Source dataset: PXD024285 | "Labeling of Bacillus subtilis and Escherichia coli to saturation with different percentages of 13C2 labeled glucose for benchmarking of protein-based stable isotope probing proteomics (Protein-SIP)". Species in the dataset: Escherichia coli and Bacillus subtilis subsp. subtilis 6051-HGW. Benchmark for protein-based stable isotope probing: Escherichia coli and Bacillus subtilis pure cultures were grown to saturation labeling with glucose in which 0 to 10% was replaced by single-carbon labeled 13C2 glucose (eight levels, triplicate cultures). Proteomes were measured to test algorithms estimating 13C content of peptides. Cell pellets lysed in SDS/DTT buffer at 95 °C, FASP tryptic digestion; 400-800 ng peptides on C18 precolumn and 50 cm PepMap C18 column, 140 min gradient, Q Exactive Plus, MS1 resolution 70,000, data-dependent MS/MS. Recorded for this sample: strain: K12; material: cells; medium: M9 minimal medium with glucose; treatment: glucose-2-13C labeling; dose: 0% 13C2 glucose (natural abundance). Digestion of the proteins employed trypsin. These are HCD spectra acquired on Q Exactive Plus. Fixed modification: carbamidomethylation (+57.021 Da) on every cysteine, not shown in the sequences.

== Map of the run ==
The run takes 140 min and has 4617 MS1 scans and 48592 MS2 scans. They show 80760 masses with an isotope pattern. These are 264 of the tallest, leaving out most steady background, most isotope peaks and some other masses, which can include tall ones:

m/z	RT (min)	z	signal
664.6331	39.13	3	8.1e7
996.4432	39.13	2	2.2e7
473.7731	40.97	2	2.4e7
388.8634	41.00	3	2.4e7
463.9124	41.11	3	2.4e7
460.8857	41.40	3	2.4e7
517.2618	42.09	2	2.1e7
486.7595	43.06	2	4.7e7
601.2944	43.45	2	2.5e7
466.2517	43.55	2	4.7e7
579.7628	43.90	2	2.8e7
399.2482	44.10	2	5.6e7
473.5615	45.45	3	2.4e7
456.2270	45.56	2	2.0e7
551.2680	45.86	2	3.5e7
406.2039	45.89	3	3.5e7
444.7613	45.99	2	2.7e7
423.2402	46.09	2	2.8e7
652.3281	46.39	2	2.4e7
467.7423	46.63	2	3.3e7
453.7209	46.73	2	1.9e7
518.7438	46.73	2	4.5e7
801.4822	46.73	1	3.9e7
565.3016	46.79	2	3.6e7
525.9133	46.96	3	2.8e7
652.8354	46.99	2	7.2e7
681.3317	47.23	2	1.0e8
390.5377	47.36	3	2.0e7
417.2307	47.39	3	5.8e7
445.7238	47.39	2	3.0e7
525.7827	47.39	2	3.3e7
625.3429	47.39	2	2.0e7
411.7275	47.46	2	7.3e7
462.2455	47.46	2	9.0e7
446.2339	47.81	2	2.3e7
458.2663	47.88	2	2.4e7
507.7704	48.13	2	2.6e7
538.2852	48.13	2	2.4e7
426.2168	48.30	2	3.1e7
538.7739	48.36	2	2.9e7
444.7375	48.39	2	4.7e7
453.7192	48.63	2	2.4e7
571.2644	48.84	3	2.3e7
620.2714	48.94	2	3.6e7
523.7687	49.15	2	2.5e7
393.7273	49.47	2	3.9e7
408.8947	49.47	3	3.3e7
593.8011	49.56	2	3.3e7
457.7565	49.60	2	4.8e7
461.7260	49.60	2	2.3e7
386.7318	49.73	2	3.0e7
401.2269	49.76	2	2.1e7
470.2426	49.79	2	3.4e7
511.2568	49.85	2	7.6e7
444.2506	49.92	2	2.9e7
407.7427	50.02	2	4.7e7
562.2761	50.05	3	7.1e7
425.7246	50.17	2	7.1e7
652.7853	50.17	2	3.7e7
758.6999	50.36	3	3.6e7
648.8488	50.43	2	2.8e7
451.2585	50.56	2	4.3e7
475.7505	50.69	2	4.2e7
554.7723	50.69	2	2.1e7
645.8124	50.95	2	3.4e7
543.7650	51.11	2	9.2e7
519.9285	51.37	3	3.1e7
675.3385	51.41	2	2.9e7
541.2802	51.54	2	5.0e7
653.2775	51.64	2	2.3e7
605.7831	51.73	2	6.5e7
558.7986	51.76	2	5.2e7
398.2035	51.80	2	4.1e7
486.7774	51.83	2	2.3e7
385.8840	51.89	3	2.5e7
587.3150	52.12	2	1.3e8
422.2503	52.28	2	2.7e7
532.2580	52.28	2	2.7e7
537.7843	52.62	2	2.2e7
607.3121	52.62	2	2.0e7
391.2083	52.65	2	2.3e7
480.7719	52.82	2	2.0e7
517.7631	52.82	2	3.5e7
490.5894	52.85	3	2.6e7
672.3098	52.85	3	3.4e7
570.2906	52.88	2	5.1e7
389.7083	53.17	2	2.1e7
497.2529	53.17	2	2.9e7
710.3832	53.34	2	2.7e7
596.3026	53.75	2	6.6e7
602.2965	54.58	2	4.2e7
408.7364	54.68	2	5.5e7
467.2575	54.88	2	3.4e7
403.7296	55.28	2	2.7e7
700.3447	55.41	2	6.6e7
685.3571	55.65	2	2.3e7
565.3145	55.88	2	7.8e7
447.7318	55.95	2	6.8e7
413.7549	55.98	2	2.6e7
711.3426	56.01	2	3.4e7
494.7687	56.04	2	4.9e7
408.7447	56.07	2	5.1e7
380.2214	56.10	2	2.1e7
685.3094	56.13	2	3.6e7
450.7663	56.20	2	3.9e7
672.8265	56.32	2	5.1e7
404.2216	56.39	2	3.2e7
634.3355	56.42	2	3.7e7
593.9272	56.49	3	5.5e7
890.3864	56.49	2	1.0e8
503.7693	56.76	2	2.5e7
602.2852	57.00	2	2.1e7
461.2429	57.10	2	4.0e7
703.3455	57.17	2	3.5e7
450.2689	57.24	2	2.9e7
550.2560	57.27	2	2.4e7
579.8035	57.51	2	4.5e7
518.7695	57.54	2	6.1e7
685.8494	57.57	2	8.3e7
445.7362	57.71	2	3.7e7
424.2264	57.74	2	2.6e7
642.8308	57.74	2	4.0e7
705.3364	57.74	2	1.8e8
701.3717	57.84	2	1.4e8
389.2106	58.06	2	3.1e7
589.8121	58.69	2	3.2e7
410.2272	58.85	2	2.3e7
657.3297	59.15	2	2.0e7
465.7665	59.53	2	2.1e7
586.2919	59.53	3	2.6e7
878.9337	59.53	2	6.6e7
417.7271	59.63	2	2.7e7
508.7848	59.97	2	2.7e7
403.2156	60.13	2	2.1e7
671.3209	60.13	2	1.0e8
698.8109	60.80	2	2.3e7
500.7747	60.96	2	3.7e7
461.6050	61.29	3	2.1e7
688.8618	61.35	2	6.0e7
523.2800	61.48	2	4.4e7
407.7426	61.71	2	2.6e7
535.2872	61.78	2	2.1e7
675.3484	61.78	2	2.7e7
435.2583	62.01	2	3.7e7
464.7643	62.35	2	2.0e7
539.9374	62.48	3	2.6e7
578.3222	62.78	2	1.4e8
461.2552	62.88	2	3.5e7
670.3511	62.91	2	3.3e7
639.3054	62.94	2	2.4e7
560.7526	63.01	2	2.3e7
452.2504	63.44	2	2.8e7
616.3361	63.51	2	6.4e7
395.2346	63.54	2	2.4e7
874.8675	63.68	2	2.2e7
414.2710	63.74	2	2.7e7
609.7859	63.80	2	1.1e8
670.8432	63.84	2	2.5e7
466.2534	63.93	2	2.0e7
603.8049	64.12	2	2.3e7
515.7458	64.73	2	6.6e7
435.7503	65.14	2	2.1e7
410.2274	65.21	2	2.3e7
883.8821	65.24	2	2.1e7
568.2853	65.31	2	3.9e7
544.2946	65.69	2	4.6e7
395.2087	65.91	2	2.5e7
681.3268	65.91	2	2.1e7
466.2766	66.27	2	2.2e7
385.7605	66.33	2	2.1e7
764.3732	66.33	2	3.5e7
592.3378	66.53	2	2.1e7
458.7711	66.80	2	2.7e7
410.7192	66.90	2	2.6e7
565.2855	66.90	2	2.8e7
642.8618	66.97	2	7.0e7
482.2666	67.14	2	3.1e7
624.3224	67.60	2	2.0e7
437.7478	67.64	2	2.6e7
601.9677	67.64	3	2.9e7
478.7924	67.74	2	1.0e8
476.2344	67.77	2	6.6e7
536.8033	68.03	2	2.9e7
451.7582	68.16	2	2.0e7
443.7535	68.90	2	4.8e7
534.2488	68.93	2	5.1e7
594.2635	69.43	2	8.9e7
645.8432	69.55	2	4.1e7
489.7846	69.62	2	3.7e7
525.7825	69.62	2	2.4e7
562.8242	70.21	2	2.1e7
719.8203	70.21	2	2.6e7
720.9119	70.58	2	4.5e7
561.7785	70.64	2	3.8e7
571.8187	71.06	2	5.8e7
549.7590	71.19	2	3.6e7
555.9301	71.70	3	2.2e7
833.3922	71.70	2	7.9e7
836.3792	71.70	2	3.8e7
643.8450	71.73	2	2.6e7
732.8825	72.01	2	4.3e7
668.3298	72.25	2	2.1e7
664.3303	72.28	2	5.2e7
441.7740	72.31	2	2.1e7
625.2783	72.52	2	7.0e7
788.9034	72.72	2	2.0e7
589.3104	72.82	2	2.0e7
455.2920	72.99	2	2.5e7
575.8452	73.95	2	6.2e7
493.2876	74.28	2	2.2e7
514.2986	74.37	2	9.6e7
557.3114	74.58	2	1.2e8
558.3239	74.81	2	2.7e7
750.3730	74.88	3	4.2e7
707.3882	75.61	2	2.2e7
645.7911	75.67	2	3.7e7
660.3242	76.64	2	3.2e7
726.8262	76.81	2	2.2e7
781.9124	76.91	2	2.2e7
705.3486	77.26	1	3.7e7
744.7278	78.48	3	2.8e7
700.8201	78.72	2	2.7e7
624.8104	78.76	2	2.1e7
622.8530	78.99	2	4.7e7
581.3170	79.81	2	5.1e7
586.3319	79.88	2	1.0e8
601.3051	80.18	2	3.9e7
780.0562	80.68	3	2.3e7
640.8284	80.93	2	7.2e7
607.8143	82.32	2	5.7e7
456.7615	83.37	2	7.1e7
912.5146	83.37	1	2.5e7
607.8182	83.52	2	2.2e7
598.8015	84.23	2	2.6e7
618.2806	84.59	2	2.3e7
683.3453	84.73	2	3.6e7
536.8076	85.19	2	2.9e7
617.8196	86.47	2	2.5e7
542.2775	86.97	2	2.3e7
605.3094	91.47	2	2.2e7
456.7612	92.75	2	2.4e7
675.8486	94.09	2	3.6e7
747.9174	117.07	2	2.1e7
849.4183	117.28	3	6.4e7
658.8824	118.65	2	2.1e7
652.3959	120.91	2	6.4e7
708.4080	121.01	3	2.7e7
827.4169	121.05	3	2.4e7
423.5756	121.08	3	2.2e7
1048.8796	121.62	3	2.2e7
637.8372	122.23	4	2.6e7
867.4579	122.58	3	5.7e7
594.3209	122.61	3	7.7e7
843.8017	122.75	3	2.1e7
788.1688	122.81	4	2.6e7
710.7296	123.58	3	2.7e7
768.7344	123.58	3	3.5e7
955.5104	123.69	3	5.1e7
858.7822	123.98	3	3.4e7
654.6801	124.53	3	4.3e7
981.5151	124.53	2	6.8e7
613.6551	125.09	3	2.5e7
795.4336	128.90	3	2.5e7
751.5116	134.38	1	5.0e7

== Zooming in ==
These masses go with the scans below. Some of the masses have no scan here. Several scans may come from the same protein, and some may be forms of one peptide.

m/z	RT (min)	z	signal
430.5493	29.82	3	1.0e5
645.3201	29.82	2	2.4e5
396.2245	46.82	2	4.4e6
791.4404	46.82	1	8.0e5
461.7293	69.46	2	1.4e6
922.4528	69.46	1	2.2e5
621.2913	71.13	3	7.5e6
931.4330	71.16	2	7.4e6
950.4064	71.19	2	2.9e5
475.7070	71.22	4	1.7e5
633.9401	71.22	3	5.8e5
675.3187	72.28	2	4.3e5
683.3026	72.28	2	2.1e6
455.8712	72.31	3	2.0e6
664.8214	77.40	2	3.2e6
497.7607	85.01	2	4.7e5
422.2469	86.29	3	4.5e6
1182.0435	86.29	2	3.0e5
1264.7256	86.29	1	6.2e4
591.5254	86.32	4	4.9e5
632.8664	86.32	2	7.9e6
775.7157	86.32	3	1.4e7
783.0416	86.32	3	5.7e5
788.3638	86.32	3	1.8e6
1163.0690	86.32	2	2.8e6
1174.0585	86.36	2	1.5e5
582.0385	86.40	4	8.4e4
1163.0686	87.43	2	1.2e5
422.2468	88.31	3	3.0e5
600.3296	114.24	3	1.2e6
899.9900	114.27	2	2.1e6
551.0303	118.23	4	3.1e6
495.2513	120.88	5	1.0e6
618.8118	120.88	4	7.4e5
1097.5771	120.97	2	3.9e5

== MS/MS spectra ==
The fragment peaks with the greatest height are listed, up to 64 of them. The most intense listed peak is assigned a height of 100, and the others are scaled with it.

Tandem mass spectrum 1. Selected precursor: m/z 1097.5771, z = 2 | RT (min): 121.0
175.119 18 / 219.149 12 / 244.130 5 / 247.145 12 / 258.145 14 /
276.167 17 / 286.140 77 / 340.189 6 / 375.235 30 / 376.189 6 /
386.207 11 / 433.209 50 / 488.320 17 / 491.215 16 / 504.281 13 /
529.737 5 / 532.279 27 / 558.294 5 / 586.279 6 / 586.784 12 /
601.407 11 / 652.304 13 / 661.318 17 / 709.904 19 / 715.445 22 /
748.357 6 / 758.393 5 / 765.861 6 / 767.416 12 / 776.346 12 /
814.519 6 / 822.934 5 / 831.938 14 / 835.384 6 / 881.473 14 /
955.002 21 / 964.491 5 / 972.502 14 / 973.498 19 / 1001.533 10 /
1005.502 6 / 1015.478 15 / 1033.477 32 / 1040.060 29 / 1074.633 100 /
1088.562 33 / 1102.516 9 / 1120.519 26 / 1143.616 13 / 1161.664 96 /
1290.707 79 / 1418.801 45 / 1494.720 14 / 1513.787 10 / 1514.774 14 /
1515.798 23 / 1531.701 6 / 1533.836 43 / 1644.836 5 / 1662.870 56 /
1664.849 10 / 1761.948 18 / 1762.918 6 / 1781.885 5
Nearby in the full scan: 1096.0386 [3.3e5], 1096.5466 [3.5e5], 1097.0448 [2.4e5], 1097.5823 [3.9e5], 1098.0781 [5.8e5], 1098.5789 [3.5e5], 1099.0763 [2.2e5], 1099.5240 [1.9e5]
Putative peptide: DGIFVEDKESPYVNLIVTR, probability 0.99
Labelled peaks: 175.119 y1, 219.149 int FV-CO, 244.130 int DK, 247.145 int FV, 258.145 a3, 276.167 y2, 286.140 b3, 375.235 y3, 376.189 int FVE, 433.209 b4, 488.320 y4, 491.215 int FVED, 504.281 a5, 532.279 b5, 601.407 y5, 661.318 b6, 709.904 y12 2+, 715.445 y6, 748.357 a7, 767.416 y13 2+, 776.346 b7, 814.519 y7, 822.934 y14-H2O 2+, 831.938 y14 2+, 881.473 y15 2+, 955.002 y16 2+, 1015.478 b9-H2O, 1033.477 b9, 1040.060 y18 2+, 1074.633 y9, 1088.562 precursor-H2O 2+, 1102.516 b10-H2O, 1120.519 b10, 1161.664 y10, 1290.707 y11, 1418.801 y12, 1533.836 y13, 1662.870 y14, 1761.948 y15

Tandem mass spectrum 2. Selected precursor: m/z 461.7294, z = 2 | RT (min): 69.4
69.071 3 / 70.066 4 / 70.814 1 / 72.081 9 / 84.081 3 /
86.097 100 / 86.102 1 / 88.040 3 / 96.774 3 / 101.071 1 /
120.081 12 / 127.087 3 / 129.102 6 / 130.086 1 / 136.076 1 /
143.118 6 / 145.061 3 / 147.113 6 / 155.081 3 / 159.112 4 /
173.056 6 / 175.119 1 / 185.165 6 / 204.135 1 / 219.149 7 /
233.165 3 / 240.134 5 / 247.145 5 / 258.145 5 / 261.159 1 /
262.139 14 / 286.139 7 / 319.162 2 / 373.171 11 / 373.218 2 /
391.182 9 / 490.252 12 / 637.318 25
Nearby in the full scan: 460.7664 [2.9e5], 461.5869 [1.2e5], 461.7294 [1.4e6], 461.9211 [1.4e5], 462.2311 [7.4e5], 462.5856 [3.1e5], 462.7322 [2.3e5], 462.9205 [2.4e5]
Compared with scan 1, this peptide measures about 1271.70 Da lighter. Recurring here: that scan's b3. Moved by the same mass, divided by the ion's charge: scan 1's y13 to 262.139 (y2 here), y14 to 391.182 (y3 here), y15 to 490.252 (y4 here), y16 2+ to 319.162 (y5 2+ here).
Putative peptide: DGIFVEDK, probability 0.99
Labelled peaks: 72.081 immonium V, 84.081 immonium K-NH3, 86.097 immonium L/I, 88.040 a1, 120.081 immonium F, 129.102 y1-H2O, 130.086 y1-NH3, 145.061 a2, 147.113 y1, 173.056 b2, 219.149 int FV-CO, 233.165 int IF-CO, 247.145 int FV, 258.145 a3, 261.159 int IF, 262.139 y2, 286.139 b3, 319.162 y5 2+, 373.171 y3-H2O, 391.182 y3, 490.252 y4, 637.318 y5

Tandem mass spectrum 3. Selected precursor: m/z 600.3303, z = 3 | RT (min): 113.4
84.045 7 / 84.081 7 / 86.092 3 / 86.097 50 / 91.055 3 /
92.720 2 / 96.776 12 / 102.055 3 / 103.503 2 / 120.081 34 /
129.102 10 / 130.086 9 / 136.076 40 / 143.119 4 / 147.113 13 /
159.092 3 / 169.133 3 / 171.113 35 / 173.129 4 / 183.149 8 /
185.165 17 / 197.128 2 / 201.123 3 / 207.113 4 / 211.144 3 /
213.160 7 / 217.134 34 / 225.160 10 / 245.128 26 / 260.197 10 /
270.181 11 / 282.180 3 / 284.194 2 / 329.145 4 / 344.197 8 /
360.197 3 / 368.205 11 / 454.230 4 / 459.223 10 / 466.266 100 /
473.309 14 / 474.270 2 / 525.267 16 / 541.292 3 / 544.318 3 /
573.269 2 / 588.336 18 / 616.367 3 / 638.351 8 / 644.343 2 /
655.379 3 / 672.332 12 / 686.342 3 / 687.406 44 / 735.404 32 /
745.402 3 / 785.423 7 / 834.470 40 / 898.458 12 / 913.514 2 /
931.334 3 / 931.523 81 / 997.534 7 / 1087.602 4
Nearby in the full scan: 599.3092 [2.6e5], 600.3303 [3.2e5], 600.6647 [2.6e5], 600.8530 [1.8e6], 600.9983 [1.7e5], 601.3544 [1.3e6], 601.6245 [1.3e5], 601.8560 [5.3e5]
Putative peptide: LVAVGNTFVYPIAGYSK, probability 0.98
Labelled peaks: 84.081 immonium K-NH3, 86.097 immonium L/I, 120.081 immonium F, 129.102 y1-H2O, 130.086 y1-NH3, 136.076 immonium Y, 147.113 y1, 185.165 a2, 213.160 b2, 282.180 int PIA, 284.194 b3, 368.205 y7 2+, 454.230 y4, 525.267 y5, 638.351 y6, 655.379 b7, 735.404 y7, 785.423 b8-NH3, 997.534 y9
Probable co-eluting peptide: IGVPFVDGGVIK, charge 2, m/z 600.85; its peaks: 171.113 b2, 260.197 y2, 270.181 b3, 473.309 y5, 588.336 y6, 687.406 y7, 834.470 y8, 931.523 y9

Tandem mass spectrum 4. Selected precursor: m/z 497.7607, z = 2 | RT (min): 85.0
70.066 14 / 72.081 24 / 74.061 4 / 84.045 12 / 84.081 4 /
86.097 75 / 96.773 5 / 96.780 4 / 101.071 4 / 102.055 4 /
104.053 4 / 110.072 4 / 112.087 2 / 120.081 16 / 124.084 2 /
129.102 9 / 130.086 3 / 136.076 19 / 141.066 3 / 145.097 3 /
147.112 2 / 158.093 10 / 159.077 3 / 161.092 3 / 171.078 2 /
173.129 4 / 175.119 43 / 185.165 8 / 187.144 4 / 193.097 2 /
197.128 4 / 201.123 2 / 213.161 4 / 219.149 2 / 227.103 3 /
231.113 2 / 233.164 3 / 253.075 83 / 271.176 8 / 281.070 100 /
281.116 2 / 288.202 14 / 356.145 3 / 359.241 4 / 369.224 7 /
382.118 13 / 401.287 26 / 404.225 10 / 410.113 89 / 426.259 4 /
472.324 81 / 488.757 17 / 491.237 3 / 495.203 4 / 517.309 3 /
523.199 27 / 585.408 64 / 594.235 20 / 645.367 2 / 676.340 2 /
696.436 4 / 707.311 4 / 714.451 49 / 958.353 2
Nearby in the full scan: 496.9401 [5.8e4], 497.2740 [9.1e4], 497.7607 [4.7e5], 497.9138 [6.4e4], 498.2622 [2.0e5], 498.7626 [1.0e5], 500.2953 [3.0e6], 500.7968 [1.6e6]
Putative peptide: FNM[+15.9949]NALLR, probability 0.95
Labelled peaks: 86.097 immonium L/I, 104.053 immonium M, 112.087 immonium R-NH3, 120.081 immonium F, 158.093 y1-NH3, 175.119 y1, 271.176 y2-NH3, 288.202 y2, 401.287 y3, 472.324 y4, 488.757 precursor-H2O 2+, 495.203 a4, 523.199 b4, 594.235 b5

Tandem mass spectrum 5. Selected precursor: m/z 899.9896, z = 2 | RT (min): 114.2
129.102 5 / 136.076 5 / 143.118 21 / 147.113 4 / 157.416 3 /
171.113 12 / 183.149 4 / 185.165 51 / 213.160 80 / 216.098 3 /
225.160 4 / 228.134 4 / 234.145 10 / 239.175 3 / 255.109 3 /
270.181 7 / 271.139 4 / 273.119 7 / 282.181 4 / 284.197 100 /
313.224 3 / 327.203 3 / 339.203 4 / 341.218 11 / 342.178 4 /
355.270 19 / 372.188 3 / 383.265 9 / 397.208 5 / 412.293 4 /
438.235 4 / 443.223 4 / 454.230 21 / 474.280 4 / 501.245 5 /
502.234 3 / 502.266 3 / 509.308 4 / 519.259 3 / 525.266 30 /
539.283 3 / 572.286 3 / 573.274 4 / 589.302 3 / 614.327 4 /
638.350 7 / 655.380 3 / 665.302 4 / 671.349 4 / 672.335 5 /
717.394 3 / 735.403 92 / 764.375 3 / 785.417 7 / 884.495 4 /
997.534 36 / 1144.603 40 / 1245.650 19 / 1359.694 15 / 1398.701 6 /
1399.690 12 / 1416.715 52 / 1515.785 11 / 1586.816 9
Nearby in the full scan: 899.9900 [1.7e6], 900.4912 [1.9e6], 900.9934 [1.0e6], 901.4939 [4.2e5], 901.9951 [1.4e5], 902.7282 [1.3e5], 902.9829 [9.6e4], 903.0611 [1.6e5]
The same neutral mass as scan 3, in a different charge state. Shared peaks include scan 3's b3, b7, y1, y4, y5, y6, y7 and y9.
Putative peptide: LVAVGNTFVYPIAGYSK, probability 0.99
Labelled peaks: 129.102 y1-H2O, 136.076 immonium Y, 143.118 int VA-CO, 147.113 y1, 171.113 int VA, 185.165 a2, 213.160 b2, 216.098 int NT, 228.134 int AVG, 234.145 y2, 255.109 int GNT-H2O, 270.181 int VAV, 271.139 int VGN, 273.119 int GNT, 282.181 int PIA, 284.197 b3, 327.203 int VAVG, 339.203 int PIAG, 342.178 int AVGN, 355.270 a4, 372.188 int VGNT, 383.265 b4, 397.208 y3, 454.230 y4, 502.266 int PIAGY, 525.266 y5, 589.302 int PIAGYS, 614.327 y11-H2O 2+, 638.350 y6, 655.380 b7, 671.349 y12-H2O 2+, 717.394 y7-H2O, 735.403 y7, 785.417 b8-NH3, 884.495 b9-NH3, 997.534 y9, 1144.603 y10, 1245.650 y11, 1359.694 y12, 1398.701 y13-H2O, 1399.690 y13-NH3, 1416.715 y13, 1515.785 y14, 1586.816 y15

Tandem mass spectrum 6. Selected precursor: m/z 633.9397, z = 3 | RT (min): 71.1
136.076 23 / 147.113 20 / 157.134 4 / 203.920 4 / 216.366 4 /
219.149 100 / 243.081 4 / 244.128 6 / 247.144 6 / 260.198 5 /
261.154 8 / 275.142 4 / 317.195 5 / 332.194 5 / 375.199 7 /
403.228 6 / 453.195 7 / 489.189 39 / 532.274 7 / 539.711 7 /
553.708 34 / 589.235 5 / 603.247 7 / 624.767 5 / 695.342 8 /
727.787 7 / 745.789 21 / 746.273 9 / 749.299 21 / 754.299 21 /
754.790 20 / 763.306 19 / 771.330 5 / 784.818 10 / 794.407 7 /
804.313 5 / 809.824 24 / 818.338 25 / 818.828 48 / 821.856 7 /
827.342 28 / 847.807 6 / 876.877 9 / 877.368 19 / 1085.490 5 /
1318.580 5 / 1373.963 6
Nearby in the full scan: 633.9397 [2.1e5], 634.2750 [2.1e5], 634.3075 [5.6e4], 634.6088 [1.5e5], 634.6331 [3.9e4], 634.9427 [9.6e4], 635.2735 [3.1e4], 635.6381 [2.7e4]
Putative peptide: FVQAYQSDEVYEAANK + a calcium ion in place of two protons (+37.947 Da) (site open), probability 0.90
Labelled peaks: 136.076 immonium Y, 147.113 y1, 219.149 a2, 244.128 y2-NH3, 247.144 b2, 261.154 y2, 332.194 y3, 375.199 b3, 403.228 y4, 532.274 y5, 695.342 y6, 727.787 y12 2+, 754.299 y13-H2O 2+, 754.790 y13-NH3 2+, 763.306 y13 2+, 794.407 y7, 818.338 y14-H2O 2+, 818.828 y14-NH3 2+, 827.342 y14 2+, 876.877 y15 2+

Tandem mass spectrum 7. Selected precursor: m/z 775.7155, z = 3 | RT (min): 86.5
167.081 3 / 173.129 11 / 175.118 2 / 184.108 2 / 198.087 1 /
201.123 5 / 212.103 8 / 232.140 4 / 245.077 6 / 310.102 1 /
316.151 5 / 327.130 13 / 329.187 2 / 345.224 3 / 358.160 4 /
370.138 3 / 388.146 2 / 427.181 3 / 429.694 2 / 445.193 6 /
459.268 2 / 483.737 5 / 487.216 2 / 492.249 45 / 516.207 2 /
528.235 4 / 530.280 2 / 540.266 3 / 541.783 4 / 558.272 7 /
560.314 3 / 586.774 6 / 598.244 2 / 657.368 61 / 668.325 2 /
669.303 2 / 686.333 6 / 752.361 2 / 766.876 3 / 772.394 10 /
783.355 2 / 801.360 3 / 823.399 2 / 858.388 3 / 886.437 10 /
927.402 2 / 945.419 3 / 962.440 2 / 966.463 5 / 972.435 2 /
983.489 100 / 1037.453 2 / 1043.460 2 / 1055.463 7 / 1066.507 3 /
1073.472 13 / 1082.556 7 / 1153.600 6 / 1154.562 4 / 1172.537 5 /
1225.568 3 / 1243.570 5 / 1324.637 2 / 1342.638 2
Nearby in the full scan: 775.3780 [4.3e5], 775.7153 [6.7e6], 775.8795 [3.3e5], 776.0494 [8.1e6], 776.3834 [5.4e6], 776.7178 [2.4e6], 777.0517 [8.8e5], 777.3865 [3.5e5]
Putative peptide: SLDELQDGSQVAVPNDPTNLGR, probability 0.99
Labelled peaks: 173.129 a2, 175.118 y1, 184.108 int PN-CO, 201.123 b2, 212.103 int PN, 232.140 y2, 245.077 int DE, 316.151 b3, 327.130 int PND, 329.187 y6 2+, 345.224 y3, 358.160 int LDE, 388.146 int QDGS, 427.181 b4-H2O, 445.193 b4, 459.268 y4, 483.737 y9-NH3 2+, 492.249 y9 2+, 530.280 a5, 540.266 b5-H2O, 541.783 y10 2+, 558.272 b5, 560.314 y5, 657.368 y6, 668.325 b6-H2O, 669.303 b6-NH3, 686.333 b6, 772.394 y7, 783.355 b7-H2O, 801.360 b7, 858.388 b8, 886.437 y8, 927.402 b9-H2O, 945.419 b9, 966.463 y9-NH3, 983.489 y9, 1055.463 b10-H2O, 1073.472 b10, 1082.556 y10, 1153.600 y11, 1172.537 b11, 1225.568 b12-H2O, 1243.570 b12, 1324.637 b13-H2O, 1342.638 b13

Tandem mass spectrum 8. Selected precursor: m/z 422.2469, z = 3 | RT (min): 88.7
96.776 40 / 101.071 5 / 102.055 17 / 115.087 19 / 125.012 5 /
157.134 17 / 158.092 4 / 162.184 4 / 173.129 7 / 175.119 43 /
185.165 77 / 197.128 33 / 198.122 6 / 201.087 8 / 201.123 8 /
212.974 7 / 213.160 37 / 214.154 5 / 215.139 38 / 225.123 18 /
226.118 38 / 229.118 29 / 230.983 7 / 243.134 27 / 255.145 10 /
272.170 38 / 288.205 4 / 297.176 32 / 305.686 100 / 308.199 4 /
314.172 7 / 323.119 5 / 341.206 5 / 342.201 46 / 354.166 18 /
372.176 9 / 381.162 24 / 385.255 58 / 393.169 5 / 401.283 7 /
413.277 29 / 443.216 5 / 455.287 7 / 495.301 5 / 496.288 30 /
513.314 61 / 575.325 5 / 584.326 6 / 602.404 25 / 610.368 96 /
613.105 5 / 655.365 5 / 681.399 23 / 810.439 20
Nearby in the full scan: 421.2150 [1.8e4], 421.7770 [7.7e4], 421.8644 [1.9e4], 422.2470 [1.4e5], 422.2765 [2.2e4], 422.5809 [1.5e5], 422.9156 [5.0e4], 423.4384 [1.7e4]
Putative peptide: IVELEAPQLPR, probability 0.99
Labelled peaks: 101.071 immonium Q, 102.055 immonium E, 158.092 y1-NH3, 175.119 y1, 185.165 a2, 198.122 int PQ-CO, 201.087 int EA, 201.123 int VE-CO, 213.160 b2, 215.139 int EL-CO, 225.123 int EL-H2O, 226.118 int PQ, 229.118 int VE, 243.134 int EL, 255.145 y2-NH3, 272.170 y2, 297.176 y5-NH3 2+, 305.686 y5 2+, 314.172 int LEA, 341.206 y6 2+, 342.201 b3, 354.166 int ELE-H2O, 372.176 int ELE, 385.255 y3, 443.216 int ELEA, 455.287 b4, 495.301 y4-H2O, 496.288 y4-NH3, 513.314 y4, 584.326 b5, 610.368 y5, 655.365 b6, 681.399 y6, 810.439 y7

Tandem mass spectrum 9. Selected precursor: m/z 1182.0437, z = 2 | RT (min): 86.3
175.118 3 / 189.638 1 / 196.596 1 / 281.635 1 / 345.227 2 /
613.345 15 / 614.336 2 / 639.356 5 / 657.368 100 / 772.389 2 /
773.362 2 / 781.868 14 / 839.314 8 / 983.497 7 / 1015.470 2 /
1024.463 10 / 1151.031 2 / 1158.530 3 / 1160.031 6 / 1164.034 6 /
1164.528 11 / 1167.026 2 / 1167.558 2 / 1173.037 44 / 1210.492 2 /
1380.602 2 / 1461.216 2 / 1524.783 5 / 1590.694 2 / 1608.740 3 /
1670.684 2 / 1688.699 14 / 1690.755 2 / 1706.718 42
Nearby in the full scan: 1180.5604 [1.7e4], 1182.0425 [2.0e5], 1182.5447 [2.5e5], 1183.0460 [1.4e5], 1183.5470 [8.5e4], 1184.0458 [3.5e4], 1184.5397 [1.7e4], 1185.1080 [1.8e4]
Putative peptide: SLDELQDGSQVAVPNDPTNLGR with a calcium ion in place of two protons (+37.947 Da) (unlocalised), probability 0.40; none of these, probability 0.60
Labelled peaks: 175.118 y1, 345.227 y3, 639.356 y6-H2O, 657.368 y6, 772.389 y7, 839.314 b7, 983.497 y9, 1173.037 precursor-H2O 2+, 1210.492 b11, 1380.602 b13, 1524.783 y15, 1688.699 b16-H2O, 1706.718 b16

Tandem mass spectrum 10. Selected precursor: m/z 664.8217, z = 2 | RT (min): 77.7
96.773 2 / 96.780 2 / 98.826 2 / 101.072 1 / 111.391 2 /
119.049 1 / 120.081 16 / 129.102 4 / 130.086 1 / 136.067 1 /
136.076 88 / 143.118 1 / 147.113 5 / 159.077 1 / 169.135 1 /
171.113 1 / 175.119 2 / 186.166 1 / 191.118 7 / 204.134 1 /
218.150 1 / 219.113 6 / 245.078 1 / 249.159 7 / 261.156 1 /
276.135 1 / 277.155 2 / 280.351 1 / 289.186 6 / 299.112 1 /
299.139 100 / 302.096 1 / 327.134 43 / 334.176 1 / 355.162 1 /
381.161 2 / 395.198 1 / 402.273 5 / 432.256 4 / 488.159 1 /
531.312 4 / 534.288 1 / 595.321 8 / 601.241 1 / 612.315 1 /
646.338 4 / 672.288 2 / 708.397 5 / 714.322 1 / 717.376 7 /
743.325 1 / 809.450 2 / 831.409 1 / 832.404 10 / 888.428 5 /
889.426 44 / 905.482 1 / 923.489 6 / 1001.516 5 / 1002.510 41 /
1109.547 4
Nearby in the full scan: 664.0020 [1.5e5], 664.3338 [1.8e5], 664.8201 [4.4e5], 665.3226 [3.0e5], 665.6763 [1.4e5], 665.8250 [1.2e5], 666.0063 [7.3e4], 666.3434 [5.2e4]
Putative peptide: YYLGN[+0.9840]ADEIAAK, probability 0.99
Labelled peaks: 129.102 y1-H2O, 130.086 y1-NH3, 136.076 immonium Y, 143.118 int LG-CO, 147.113 y1, 171.113 int LG, 218.150 y2, 245.078 int DE, 249.159 int YL-CO, 277.155 int YL, 289.186 y3, 299.139 a2, 302.096 int N[+0.9840]AD, 327.134 b2, 334.176 int YLG, 402.273 y4, 531.312 y5, 646.338 y6, 717.376 y7, 832.404 y8, 889.426 y9, 1002.510 y10

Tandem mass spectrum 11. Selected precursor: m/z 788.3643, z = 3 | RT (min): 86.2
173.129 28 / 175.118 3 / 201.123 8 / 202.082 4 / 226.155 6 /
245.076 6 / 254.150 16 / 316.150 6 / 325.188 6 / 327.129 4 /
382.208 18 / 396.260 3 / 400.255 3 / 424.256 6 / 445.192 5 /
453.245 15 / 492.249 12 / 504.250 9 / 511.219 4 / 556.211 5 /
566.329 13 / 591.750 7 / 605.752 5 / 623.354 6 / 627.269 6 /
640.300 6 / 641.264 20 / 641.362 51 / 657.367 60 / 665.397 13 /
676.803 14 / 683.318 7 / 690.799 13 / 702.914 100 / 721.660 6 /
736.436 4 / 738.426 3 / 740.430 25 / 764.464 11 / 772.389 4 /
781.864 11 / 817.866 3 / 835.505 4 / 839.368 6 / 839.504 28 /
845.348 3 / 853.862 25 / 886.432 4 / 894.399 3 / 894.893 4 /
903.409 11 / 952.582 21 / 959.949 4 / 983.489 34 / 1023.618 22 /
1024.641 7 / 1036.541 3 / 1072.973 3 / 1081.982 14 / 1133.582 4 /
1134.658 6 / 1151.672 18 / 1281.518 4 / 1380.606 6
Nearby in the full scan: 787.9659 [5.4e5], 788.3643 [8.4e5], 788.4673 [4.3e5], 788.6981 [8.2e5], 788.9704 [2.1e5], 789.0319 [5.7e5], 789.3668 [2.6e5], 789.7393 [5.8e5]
Against scan 7, the neutral mass is about 37.95 Da heavier. Shared peaks include scan 7's b3, b4, y1, y6, y7, y8, y9 and y9 2+. Shifted by that mass: that scan's b12 to 1281.518, b13 to 1380.606.
Putative peptide: SLDELQDGSQVAVPNDPTNLGR, carrying a calcium ion in place of two protons (+37.947 Da) at an undetermined site, probability 0.90
Labelled peaks: 173.129 a2, 175.118 y1, 201.123 b2, 316.150 b3, 327.129 int PND, 382.208 int AVPN, 445.192 b4, 492.249 y9 2+, 657.367 y6, 683.318 y19 3+, 721.660 y20 3+, 772.389 y7, 839.368 y16 2+, 886.432 y8, 894.399 y17-H2O 2+, 894.893 y17-NH3 2+, 903.409 y17 2+, 959.949 y18 2+, 983.489 y9, 1072.973 y20-H2O 2+, 1081.982 y20 2+, 1281.518 b12, 1380.606 b13

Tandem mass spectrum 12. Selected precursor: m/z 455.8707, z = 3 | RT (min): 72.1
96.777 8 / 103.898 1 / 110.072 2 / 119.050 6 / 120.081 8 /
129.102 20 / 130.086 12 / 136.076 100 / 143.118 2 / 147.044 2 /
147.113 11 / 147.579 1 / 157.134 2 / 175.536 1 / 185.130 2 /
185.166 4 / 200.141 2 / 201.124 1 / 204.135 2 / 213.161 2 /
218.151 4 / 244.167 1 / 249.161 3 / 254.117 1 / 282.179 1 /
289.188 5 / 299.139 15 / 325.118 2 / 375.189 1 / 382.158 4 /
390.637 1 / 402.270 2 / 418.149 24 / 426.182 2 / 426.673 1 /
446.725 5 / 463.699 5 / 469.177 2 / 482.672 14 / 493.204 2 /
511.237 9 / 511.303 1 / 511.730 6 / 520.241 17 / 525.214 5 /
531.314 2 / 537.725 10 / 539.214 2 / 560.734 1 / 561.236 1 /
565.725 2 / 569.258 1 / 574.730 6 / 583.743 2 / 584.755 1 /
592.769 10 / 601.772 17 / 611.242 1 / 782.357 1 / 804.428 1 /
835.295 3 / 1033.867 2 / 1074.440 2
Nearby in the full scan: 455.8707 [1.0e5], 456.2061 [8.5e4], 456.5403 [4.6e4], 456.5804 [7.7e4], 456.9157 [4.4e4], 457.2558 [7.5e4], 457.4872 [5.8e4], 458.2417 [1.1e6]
Against scan 10, this peptide measures about 36.96 Da heavier. Shared peaks include scan 10's y1, y2, y3, y4 and y5.
Putative peptide: YYLGNADEIAAK with a calcium ion in place of two protons (+37.947 Da); the site is not settled, probability 0.90
Labelled peaks: 129.102 y1-H2O, 130.086 y1-NH3, 136.076 immonium Y, 147.113 y1, 157.134 int IA-CO, 185.130 int IA, 200.141 y2-H2O, 201.124 y2-NH3, 218.151 y2, 289.188 y3, 299.139 a2, 402.270 y4, 426.182 y8-H2O 2+, 426.673 y8-NH3 2+, 463.699 y9 2+, 511.237 y10-H2O 2+, 511.730 y10-NH3 2+, 520.241 y10 2+, 531.314 y5, 592.769 y11-H2O 2+, 601.772 y11 2+, 835.295 b7

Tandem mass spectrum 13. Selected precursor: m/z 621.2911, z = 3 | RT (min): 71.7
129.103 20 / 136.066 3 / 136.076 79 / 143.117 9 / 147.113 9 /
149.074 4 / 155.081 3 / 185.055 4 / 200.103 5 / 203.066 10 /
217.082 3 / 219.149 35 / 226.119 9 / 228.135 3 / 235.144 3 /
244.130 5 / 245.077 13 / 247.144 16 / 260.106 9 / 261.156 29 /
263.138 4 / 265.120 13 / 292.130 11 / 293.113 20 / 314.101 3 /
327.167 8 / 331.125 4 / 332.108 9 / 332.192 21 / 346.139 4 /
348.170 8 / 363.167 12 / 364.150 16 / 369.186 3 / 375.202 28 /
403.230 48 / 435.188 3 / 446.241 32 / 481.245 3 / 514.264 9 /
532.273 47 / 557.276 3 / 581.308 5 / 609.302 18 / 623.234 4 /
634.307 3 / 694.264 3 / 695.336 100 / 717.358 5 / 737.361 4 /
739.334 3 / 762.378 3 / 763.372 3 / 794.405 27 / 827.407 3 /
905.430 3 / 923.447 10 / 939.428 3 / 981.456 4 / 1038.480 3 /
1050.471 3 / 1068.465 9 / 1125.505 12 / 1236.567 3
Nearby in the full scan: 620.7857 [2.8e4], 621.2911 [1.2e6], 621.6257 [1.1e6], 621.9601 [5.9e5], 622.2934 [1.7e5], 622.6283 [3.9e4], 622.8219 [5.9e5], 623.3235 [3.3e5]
Relative to scan 6, this peptide measures about 37.95 Da lighter. Recurring here: scan 6's b3, y1, y2, y3, y4, y5, y6 and y7.
Putative peptide: FVQAYQSDEVYEAANK, probability 0.99
Labelled peaks: 129.103 y1-H2O, 136.076 immonium Y, 147.113 y1, 185.055 int SD-H2O, 200.103 int QA, 203.066 int SD, 217.082 int DE-CO, 219.149 a2, 228.135 int VQ, 235.144 int VY-CO, 244.130 y2-NH3, 245.077 int DE, 247.144 b2, 261.156 y2, 263.138 int VY, 265.120 int YE-CO, 292.130 int YQ, 293.113 int YE, 314.101 int SDE-H2O, 331.125 int QSD, 332.108 int SDE, 332.192 y3, 346.139 int YEA-H2O, 348.170 y6 2+, 363.167 int QAY, 364.150 int YEA, 375.202 b3, 403.230 y4, 435.188 int YEAA, 446.241 b4, 514.264 y5-H2O, 532.273 y5, 581.308 a5, 609.302 b5, 695.336 y6, 737.361 b6, 794.405 y7, 905.430 y8-H2O, 923.447 y8, 939.428 b8, 1038.480 y9, 1068.465 b9, 1125.505 y10

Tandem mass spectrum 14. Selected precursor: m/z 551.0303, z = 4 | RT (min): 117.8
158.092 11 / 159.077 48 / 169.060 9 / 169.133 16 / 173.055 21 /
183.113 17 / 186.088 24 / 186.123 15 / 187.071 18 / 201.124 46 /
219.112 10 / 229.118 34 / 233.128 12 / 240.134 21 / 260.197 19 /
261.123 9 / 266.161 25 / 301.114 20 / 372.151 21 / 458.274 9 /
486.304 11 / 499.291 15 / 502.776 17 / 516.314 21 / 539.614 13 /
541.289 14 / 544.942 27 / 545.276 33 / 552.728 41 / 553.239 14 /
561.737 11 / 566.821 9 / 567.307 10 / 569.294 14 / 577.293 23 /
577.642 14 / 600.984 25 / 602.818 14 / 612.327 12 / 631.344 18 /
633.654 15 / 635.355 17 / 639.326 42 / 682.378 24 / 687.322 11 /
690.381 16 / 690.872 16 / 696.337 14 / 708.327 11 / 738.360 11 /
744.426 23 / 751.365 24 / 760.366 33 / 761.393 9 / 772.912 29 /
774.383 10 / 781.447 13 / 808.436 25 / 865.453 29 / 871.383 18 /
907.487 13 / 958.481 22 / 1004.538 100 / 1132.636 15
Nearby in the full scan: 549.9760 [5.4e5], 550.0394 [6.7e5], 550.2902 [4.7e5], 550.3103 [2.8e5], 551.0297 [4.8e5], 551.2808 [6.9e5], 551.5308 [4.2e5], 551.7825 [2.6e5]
Putative peptide: GDIDANAFQHKPYLDQQLK, probability 0.99
Labelled peaks: 173.055 b2, 260.197 y2, 301.114 int DAN, 372.151 int DQQ, 499.291 y4-NH3, 502.776 y8 2+, 516.314 y4, 541.289 int FQHK, 566.821 y9 2+, 600.984 y15 3+, 631.344 y5, 635.355 y10 2+, 639.326 y16 3+, 690.381 y11-H2O 2+, 690.872 y11-NH3 2+, 744.426 y6, 772.912 y12 2+, 808.436 y13 2+, 865.453 y14 2+, 907.487 y7, 958.481 y16 2+, 1004.538 y8, 1132.636 y9

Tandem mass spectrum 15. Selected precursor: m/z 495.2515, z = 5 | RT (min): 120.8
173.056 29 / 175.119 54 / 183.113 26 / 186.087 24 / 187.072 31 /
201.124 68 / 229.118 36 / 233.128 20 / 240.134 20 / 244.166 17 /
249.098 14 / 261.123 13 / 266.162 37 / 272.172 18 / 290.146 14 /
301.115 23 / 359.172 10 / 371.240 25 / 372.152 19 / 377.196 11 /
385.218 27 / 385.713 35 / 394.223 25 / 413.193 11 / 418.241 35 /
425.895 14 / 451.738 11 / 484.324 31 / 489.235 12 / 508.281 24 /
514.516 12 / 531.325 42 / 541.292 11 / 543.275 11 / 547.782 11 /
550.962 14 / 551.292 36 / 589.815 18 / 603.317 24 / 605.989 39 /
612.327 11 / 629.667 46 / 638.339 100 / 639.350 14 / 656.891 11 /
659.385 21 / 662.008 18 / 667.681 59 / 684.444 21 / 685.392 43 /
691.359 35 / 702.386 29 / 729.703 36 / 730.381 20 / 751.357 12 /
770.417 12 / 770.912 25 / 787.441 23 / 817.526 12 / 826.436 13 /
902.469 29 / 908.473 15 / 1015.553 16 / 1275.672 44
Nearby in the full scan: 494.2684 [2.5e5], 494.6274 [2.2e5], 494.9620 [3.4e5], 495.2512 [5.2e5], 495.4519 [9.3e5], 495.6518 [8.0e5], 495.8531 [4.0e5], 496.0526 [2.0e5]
Relative to scan 14, the neutral mass is about 271.13 Da heavier. Recurring here: scan 14's b2. Moved by the same mass: that scan's y2 to 531.325 (y4 here), y4 to 787.441 (y6 here), y5 to 902.469 (y7 here), y6 to 1015.553 (y8 here), y8 to 1275.672 (y10 here).
Putative peptide: GDIDANAFQHKPYLDQQLKDR, probability 0.99
Labelled peaks: 173.056 b2, 175.119 y1, 186.087 int AN, 187.072 int DA, 201.124 int DI-CO, 229.118 int DI, 233.128 int PY-CO, 261.123 int PY, 266.162 int HK, 290.146 y2, 301.115 int DAN, 372.152 int DQQ, 385.218 y6-H2O 2+, 385.713 y6-NH3 2+, 394.223 y6 2+, 413.193 int FQH, 418.241 y3, 425.895 y10 3+, 451.738 y7 2+, 489.235 int PYLD, 508.281 y8 2+, 531.325 y4, 541.292 int FQHK, 589.815 y9 2+, 605.989 y14 3+, 629.667 y15 3+, 638.339 y10 2+, 659.385 y5, 667.681 y16 3+, 691.359 y17 3+, 702.386 y11 2+, 729.703 y18 3+, 770.417 y6-NH3, 770.912 y12 2+, 787.441 y6, 826.436 y13-NH3 2+, 902.469 y7, 908.473 y14 2+, 1015.553 y8, 1275.672 y10

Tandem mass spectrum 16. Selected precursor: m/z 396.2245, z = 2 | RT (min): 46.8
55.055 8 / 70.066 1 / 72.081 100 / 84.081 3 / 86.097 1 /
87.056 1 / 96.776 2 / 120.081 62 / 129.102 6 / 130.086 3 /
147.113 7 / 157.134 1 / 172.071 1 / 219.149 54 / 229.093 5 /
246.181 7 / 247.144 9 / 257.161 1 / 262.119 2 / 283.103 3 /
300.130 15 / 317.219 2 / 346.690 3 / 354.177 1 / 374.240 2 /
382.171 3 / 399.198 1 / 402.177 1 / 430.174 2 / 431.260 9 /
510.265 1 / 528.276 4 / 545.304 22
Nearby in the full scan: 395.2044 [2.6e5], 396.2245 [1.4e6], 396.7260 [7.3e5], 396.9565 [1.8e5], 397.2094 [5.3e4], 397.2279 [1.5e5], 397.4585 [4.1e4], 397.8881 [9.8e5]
Putative peptide: VFNGGAVK, probability 0.99
Labelled peaks: 72.081 immonium V, 84.081 immonium K-NH3, 87.056 immonium N, 120.081 immonium F, 129.102 y1-H2O, 130.086 y1-NH3, 147.113 y1, 172.071 int NG, 219.149 a2, 229.093 int NGG, 246.181 y2, 247.144 b2, 262.119 int FN, 300.130 int NGGA, 317.219 y3, 346.690 y7 2+, 374.240 y4, 431.260 y5, 528.276 y6-NH3, 545.304 y6

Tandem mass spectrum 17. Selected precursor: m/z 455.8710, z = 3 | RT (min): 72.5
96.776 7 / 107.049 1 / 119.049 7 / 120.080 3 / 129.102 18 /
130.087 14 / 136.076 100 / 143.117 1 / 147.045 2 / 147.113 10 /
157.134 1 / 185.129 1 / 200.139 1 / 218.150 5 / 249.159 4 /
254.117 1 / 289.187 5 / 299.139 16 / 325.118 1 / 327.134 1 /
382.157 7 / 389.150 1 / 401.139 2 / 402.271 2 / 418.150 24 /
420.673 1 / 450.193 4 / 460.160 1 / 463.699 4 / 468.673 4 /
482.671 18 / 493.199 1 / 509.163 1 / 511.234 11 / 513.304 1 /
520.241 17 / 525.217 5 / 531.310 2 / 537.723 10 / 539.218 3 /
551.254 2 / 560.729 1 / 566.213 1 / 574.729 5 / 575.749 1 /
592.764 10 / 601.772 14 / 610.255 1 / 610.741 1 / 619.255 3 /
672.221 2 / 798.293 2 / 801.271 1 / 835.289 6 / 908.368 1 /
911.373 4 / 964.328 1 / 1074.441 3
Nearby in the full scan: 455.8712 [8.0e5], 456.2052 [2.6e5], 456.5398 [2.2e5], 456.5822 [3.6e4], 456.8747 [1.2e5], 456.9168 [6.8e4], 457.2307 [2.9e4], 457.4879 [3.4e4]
Same precursor as scan 12 and at about the same time. Shared peaks include scan 12's y1, y2, y3, y4, y5, y9 2+, y10 2+ and y11 2+.
Putative peptide: YYLGNADEIAAK, carrying a calcium ion in place of two protons (+37.947 Da) at an undetermined site, probability 0.90
Labelled peaks: 129.102 y1-H2O, 130.087 y1-NH3, 136.076 immonium Y, 147.113 y1, 157.134 int IA-CO, 185.129 int IA, 200.139 y2-H2O, 218.150 y2, 289.187 y3, 299.139 a2, 327.134 b2, 402.271 y4, 450.193 precursor-NH3 3+, 463.699 y9 2+, 511.234 y10-H2O 2+, 513.304 y5-H2O, 520.241 y10 2+, 531.310 y5, 592.764 y11-H2O 2+, 601.772 y11 2+, 835.289 b7, 908.368 y9-H2O, 964.328 b8

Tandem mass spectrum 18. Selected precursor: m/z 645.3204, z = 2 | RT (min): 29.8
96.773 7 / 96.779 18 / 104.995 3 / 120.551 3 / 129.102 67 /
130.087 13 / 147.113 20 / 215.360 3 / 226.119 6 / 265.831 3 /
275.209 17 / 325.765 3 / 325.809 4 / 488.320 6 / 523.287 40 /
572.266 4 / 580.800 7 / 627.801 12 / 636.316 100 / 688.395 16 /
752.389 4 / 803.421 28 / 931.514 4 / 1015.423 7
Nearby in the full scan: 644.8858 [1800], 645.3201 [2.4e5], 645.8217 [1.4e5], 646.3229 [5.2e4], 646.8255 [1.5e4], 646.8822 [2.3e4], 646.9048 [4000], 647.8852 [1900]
Putative peptide: EDNKDAENVKK, probability 0.99
Labelled peaks: 129.102 y1-H2O, 130.087 y1-NH3, 147.113 y1, 275.209 y2, 488.320 y4, 523.287 y9 2+, 572.266 b10 2+, 580.800 y10 2+, 636.316 precursor-H2O 2+, 688.395 y6, 803.421 y7, 931.514 y8, 1015.423 b9

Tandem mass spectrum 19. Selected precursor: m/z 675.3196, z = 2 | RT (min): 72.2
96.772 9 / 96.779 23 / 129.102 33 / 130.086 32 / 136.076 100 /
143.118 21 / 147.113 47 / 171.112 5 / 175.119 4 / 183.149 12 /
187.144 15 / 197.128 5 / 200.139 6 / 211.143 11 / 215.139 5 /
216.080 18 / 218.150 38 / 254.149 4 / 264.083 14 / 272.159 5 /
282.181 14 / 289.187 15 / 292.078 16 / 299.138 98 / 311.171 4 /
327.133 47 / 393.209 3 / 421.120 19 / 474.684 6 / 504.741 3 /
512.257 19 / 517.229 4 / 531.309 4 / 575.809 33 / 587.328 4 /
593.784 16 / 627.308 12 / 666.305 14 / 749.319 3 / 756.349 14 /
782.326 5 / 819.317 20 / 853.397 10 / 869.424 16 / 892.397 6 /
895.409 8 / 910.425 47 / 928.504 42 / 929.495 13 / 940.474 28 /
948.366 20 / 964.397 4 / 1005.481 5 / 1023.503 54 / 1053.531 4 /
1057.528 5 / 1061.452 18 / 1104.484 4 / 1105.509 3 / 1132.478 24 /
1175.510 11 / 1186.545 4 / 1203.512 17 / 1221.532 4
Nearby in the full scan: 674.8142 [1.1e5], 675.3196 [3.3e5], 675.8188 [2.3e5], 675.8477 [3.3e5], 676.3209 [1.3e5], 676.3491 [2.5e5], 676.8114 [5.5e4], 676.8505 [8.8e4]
Relative to scan 12, the neutral mass is about 15.97 Da lighter. Recurring here: scan 12's y1, y2, y3 and y5. Shifted by that mass, divided by the ion's charge: scan 12's b7 to 819.317, y10 2+ to 512.257, y11 2+ to 593.784.
Putative peptide: YYLGNADEIAAK, carrying a sodium ion in place of a proton (+21.982 Da) at an undetermined site, probability 0.90
Labelled peaks: 129.102 y1-H2O, 130.086 y1-NH3, 136.076 immonium Y, 143.118 int LG-CO, 147.113 y1, 171.112 int LG, 200.139 y2-H2O, 218.150 y2, 272.159 y3-NH3, 289.187 y3, 299.138 a2, 327.133 b2, 512.257 y10 2+, 531.309 y5, 593.784 y11 2+, 666.305 precursor-H2O 2+, 819.317 b7, 853.397 y8, 892.397 y9-H2O, 910.425 y9, 948.366 b8, 1005.481 y10-H2O, 1023.503 y10, 1061.452 b9, 1132.478 b10, 1203.512 b11

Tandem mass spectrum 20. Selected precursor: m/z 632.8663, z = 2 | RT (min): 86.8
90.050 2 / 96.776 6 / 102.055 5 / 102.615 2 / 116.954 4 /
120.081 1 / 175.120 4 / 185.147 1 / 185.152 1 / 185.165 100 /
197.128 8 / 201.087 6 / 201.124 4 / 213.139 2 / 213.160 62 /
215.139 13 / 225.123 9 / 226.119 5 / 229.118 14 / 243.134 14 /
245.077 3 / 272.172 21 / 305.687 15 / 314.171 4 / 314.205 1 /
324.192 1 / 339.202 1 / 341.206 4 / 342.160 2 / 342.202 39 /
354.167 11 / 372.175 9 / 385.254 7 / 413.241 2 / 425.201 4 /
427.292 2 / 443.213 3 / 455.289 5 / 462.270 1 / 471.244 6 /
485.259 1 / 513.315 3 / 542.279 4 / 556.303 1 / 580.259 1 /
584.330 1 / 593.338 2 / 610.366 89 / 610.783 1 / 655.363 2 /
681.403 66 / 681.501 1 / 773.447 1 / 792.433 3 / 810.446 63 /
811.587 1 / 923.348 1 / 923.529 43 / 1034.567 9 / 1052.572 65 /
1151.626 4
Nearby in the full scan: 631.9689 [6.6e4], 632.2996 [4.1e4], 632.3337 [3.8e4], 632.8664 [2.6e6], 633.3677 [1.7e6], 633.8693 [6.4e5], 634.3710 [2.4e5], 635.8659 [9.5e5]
Same neutral mass as scan 8, in a different charge state, but 2 min earlier. Recurring here: scan 8's y2, y3, y4, y5, y5 2+, y6, y6 2+ and y7.
Putative peptide: IVELEAPQLPR, probability 0.99
Labelled peaks: 102.055 immonium E, 175.120 y1, 185.165 a2, 201.087 int EA, 201.124 int VE-CO, 213.160 b2, 215.139 int EL-CO, 225.123 int EL-H2O, 226.119 int PQ, 229.118 int VE, 243.134 int EL, 272.172 y2, 305.687 y5 2+, 314.171 int LEA, 314.205 a3, 324.192 b3-H2O, 339.202 int PQL, 341.206 y6 2+, 342.202 b3, 354.167 int ELE-H2O, 372.175 int ELE, 385.254 y3, 427.292 a4, 443.213 int ELEA, 455.289 b4, 462.270 y8 2+, 471.244 int VELE, 513.315 y4, 584.330 b5, 593.338 y5-NH3, 610.366 y5, 655.363 b6, 681.403 y6, 792.433 y7-H2O, 810.446 y7, 923.529 y8, 1034.567 y9-H2O, 1052.572 y9

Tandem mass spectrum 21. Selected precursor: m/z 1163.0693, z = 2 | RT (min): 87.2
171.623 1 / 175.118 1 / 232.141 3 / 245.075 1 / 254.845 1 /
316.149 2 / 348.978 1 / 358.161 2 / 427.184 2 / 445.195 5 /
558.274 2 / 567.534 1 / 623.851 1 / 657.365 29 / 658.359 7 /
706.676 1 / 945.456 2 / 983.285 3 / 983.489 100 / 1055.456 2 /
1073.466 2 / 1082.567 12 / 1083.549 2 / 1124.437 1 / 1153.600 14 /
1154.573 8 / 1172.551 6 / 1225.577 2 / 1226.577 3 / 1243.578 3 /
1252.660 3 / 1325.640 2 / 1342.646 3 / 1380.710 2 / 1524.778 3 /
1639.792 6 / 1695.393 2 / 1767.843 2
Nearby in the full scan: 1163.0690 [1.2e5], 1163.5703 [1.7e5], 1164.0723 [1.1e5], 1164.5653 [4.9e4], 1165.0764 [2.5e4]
Same neutral mass as scan 7, at another charge. The peaks in common include that scan's b12, b13, y1, y2, y6, y9, y10 and y11.
Putative peptide: SLDELQDGSQVAVPNDPTNLGR, probability 0.99
Labelled peaks: 175.118 y1, 232.141 y2, 245.075 int DE, 316.149 b3, 358.161 int LDE, 427.184 b4-H2O, 445.195 b4, 558.274 b5, 657.365 y6, 983.489 y9, 1055.456 b10-H2O, 1073.466 b10, 1082.567 y10, 1153.600 y11, 1154.573 precursor-NH3 2+, 1172.551 b11, 1225.577 b12-H2O, 1226.577 b12-H2O isotope, 1243.578 b12, 1252.660 y12, 1325.640 b13-NH3, 1342.646 b13, 1380.710 y13, 1524.778 y15, 1639.792 y16, 1767.843 y17

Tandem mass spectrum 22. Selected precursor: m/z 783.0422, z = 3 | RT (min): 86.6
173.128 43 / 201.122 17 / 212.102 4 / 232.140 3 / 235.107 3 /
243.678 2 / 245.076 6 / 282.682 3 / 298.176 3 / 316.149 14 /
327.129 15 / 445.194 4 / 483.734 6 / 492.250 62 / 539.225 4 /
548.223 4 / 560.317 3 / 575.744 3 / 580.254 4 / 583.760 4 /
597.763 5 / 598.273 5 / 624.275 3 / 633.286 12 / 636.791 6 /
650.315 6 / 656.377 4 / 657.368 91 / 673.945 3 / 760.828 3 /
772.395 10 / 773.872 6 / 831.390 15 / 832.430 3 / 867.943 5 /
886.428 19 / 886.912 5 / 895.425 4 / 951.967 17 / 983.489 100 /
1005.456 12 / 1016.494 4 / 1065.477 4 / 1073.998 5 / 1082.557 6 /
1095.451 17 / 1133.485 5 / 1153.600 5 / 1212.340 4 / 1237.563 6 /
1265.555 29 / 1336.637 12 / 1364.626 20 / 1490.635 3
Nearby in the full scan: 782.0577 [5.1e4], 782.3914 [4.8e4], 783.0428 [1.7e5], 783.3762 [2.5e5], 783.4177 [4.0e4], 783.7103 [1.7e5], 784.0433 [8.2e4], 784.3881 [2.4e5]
Against scan 7, the neutral mass is about 21.98 Da heavier. The peaks in common include that scan's y5, y6, y7, y8, y9, y9 2+, y10 and y11. Shifted by that mass: that scan's b10 to 1095.451, b12 to 1265.555, b13 to 1364.626.
Putative peptide: SLDELQDGSQVAVPNDPTNLGR, carrying a sodium ion in place of a proton (+21.982 Da) at an undetermined site, probability 0.90
Labelled peaks: 173.128 a2, 201.122 b2, 212.102 int PN, 232.140 y2, 245.076 int DE, 316.149 b3, 327.129 int PND, 445.194 b4, 483.734 y9-NH3 2+, 492.250 y9 2+, 560.317 y5, 657.368 y6, 772.395 y7, 831.390 y16 2+, 886.428 y8, 886.912 y17-NH3 2+, 895.425 y17 2+, 951.967 y18 2+, 983.489 y9, 1016.494 y19 2+, 1065.477 y20-NH3 2+, 1073.998 y20 2+, 1082.557 y10, 1095.451 b10, 1153.600 y11, 1237.563 a12, 1265.555 b12, 1336.637 a13, 1364.626 b13

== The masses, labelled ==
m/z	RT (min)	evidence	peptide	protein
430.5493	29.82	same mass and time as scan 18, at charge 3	EDNKDAENVKK	metQ
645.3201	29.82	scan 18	EDNKDAENVKK	metQ
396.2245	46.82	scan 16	VFNGGAVK	metQ
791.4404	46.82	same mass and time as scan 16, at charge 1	VFNGGAVK	metQ
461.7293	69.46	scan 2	DGIFVEDK	metQ
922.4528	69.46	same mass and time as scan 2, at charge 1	DGIFVEDK	metQ
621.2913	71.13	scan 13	FVQAYQSDEVYEAANK	metQ
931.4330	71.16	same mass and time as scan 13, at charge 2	FVQAYQSDEVYEAANK	metQ
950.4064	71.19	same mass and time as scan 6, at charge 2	FVQAYQSDEVYEAANK + a calcium ion in place of two protons (+37.947 Da) (site open)	metQ
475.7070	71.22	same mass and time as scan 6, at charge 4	FVQAYQSDEVYEAANK with a calcium ion in place of two protons (+37.947 Da) (unlocalised)	metQ
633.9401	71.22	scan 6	FVQAYQSDEVYEAANK + a calcium ion in place of two protons (+37.947 Da) (site open)	metQ
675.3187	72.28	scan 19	YYLGNADEIAAK and a sodium ion in place of a proton (+21.982 Da), position not fixed by the fragments	gpmA
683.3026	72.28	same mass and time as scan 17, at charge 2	YYLGNADEIAAK, carrying a calcium ion in place of two protons (+37.947 Da) at an undetermined site	gpmA
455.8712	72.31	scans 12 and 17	YYLGNADEIAAK and a calcium ion in place of two protons (+37.947 Da), position not fixed by the fragments	gpmA
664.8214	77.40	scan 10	YYLGN[+0.9840]ADEIAAK	gpmA
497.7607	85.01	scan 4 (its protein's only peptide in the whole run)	FNM[+15.9949]NALLR	Phage portal protein (A0AAP1E843) (rests on one peptide)
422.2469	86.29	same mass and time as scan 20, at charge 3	IVELEAPQLPR	metQ
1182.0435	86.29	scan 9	SLDELQDGSQVAVPNDPTNLGR, carrying a calcium ion in place of two protons (+37.947 Da) at an undetermined site (only a guess)	metQ, if the peptide is right
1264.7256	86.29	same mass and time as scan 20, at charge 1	IVELEAPQLPR	metQ
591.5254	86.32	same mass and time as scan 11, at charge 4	SLDELQDGSQVAVPNDPTNLGR + a calcium ion in place of two protons (+37.947 Da) (site open)	metQ
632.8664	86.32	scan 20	IVELEAPQLPR	metQ
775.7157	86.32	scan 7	SLDELQDGSQVAVPNDPTNLGR	metQ
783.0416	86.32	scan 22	SLDELQDGSQVAVPNDPTNLGR, carrying a sodium ion in place of a proton (+21.982 Da) at an undetermined site	metQ
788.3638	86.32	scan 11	SLDELQDGSQVAVPNDPTNLGR and a calcium ion in place of two protons (+37.947 Da), position not fixed by the fragments	metQ
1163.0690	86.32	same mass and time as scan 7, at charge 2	SLDELQDGSQVAVPNDPTNLGR	metQ
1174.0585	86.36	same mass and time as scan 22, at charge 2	SLDELQDGSQVAVPNDPTNLGR, carrying a sodium ion in place of a proton (+21.982 Da) at an undetermined site	metQ
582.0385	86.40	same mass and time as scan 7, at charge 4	SLDELQDGSQVAVPNDPTNLGR	metQ
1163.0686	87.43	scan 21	SLDELQDGSQVAVPNDPTNLGR	metQ
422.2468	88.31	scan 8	IVELEAPQLPR	metQ
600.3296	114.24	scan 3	LVAVGNTFVYPIAGYSK	metQ
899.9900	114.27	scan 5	LVAVGNTFVYPIAGYSK	metQ
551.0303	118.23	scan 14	GDIDANAFQHKPYLDQQLK	metQ
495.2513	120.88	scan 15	GDIDANAFQHKPYLDQQLKDR	metQ
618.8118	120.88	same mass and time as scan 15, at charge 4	GDIDANAFQHKPYLDQQLKDR	metQ
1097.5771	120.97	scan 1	DGIFVEDKESPYVNLIVTR	metQ

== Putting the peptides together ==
- Scans 1, 2, 3, 5, 6, 7, 8, 11, 13, 14, 15, 16, 18, 20, 21 and 22: 10 peptides of D-methionine-binding lipoprotein MetQ (metQ, P28635). These scans cover residues 79-99, 103-119, 123-144, 179-189 and 216-269 of its 271 residues. Scan 9 may belong here too.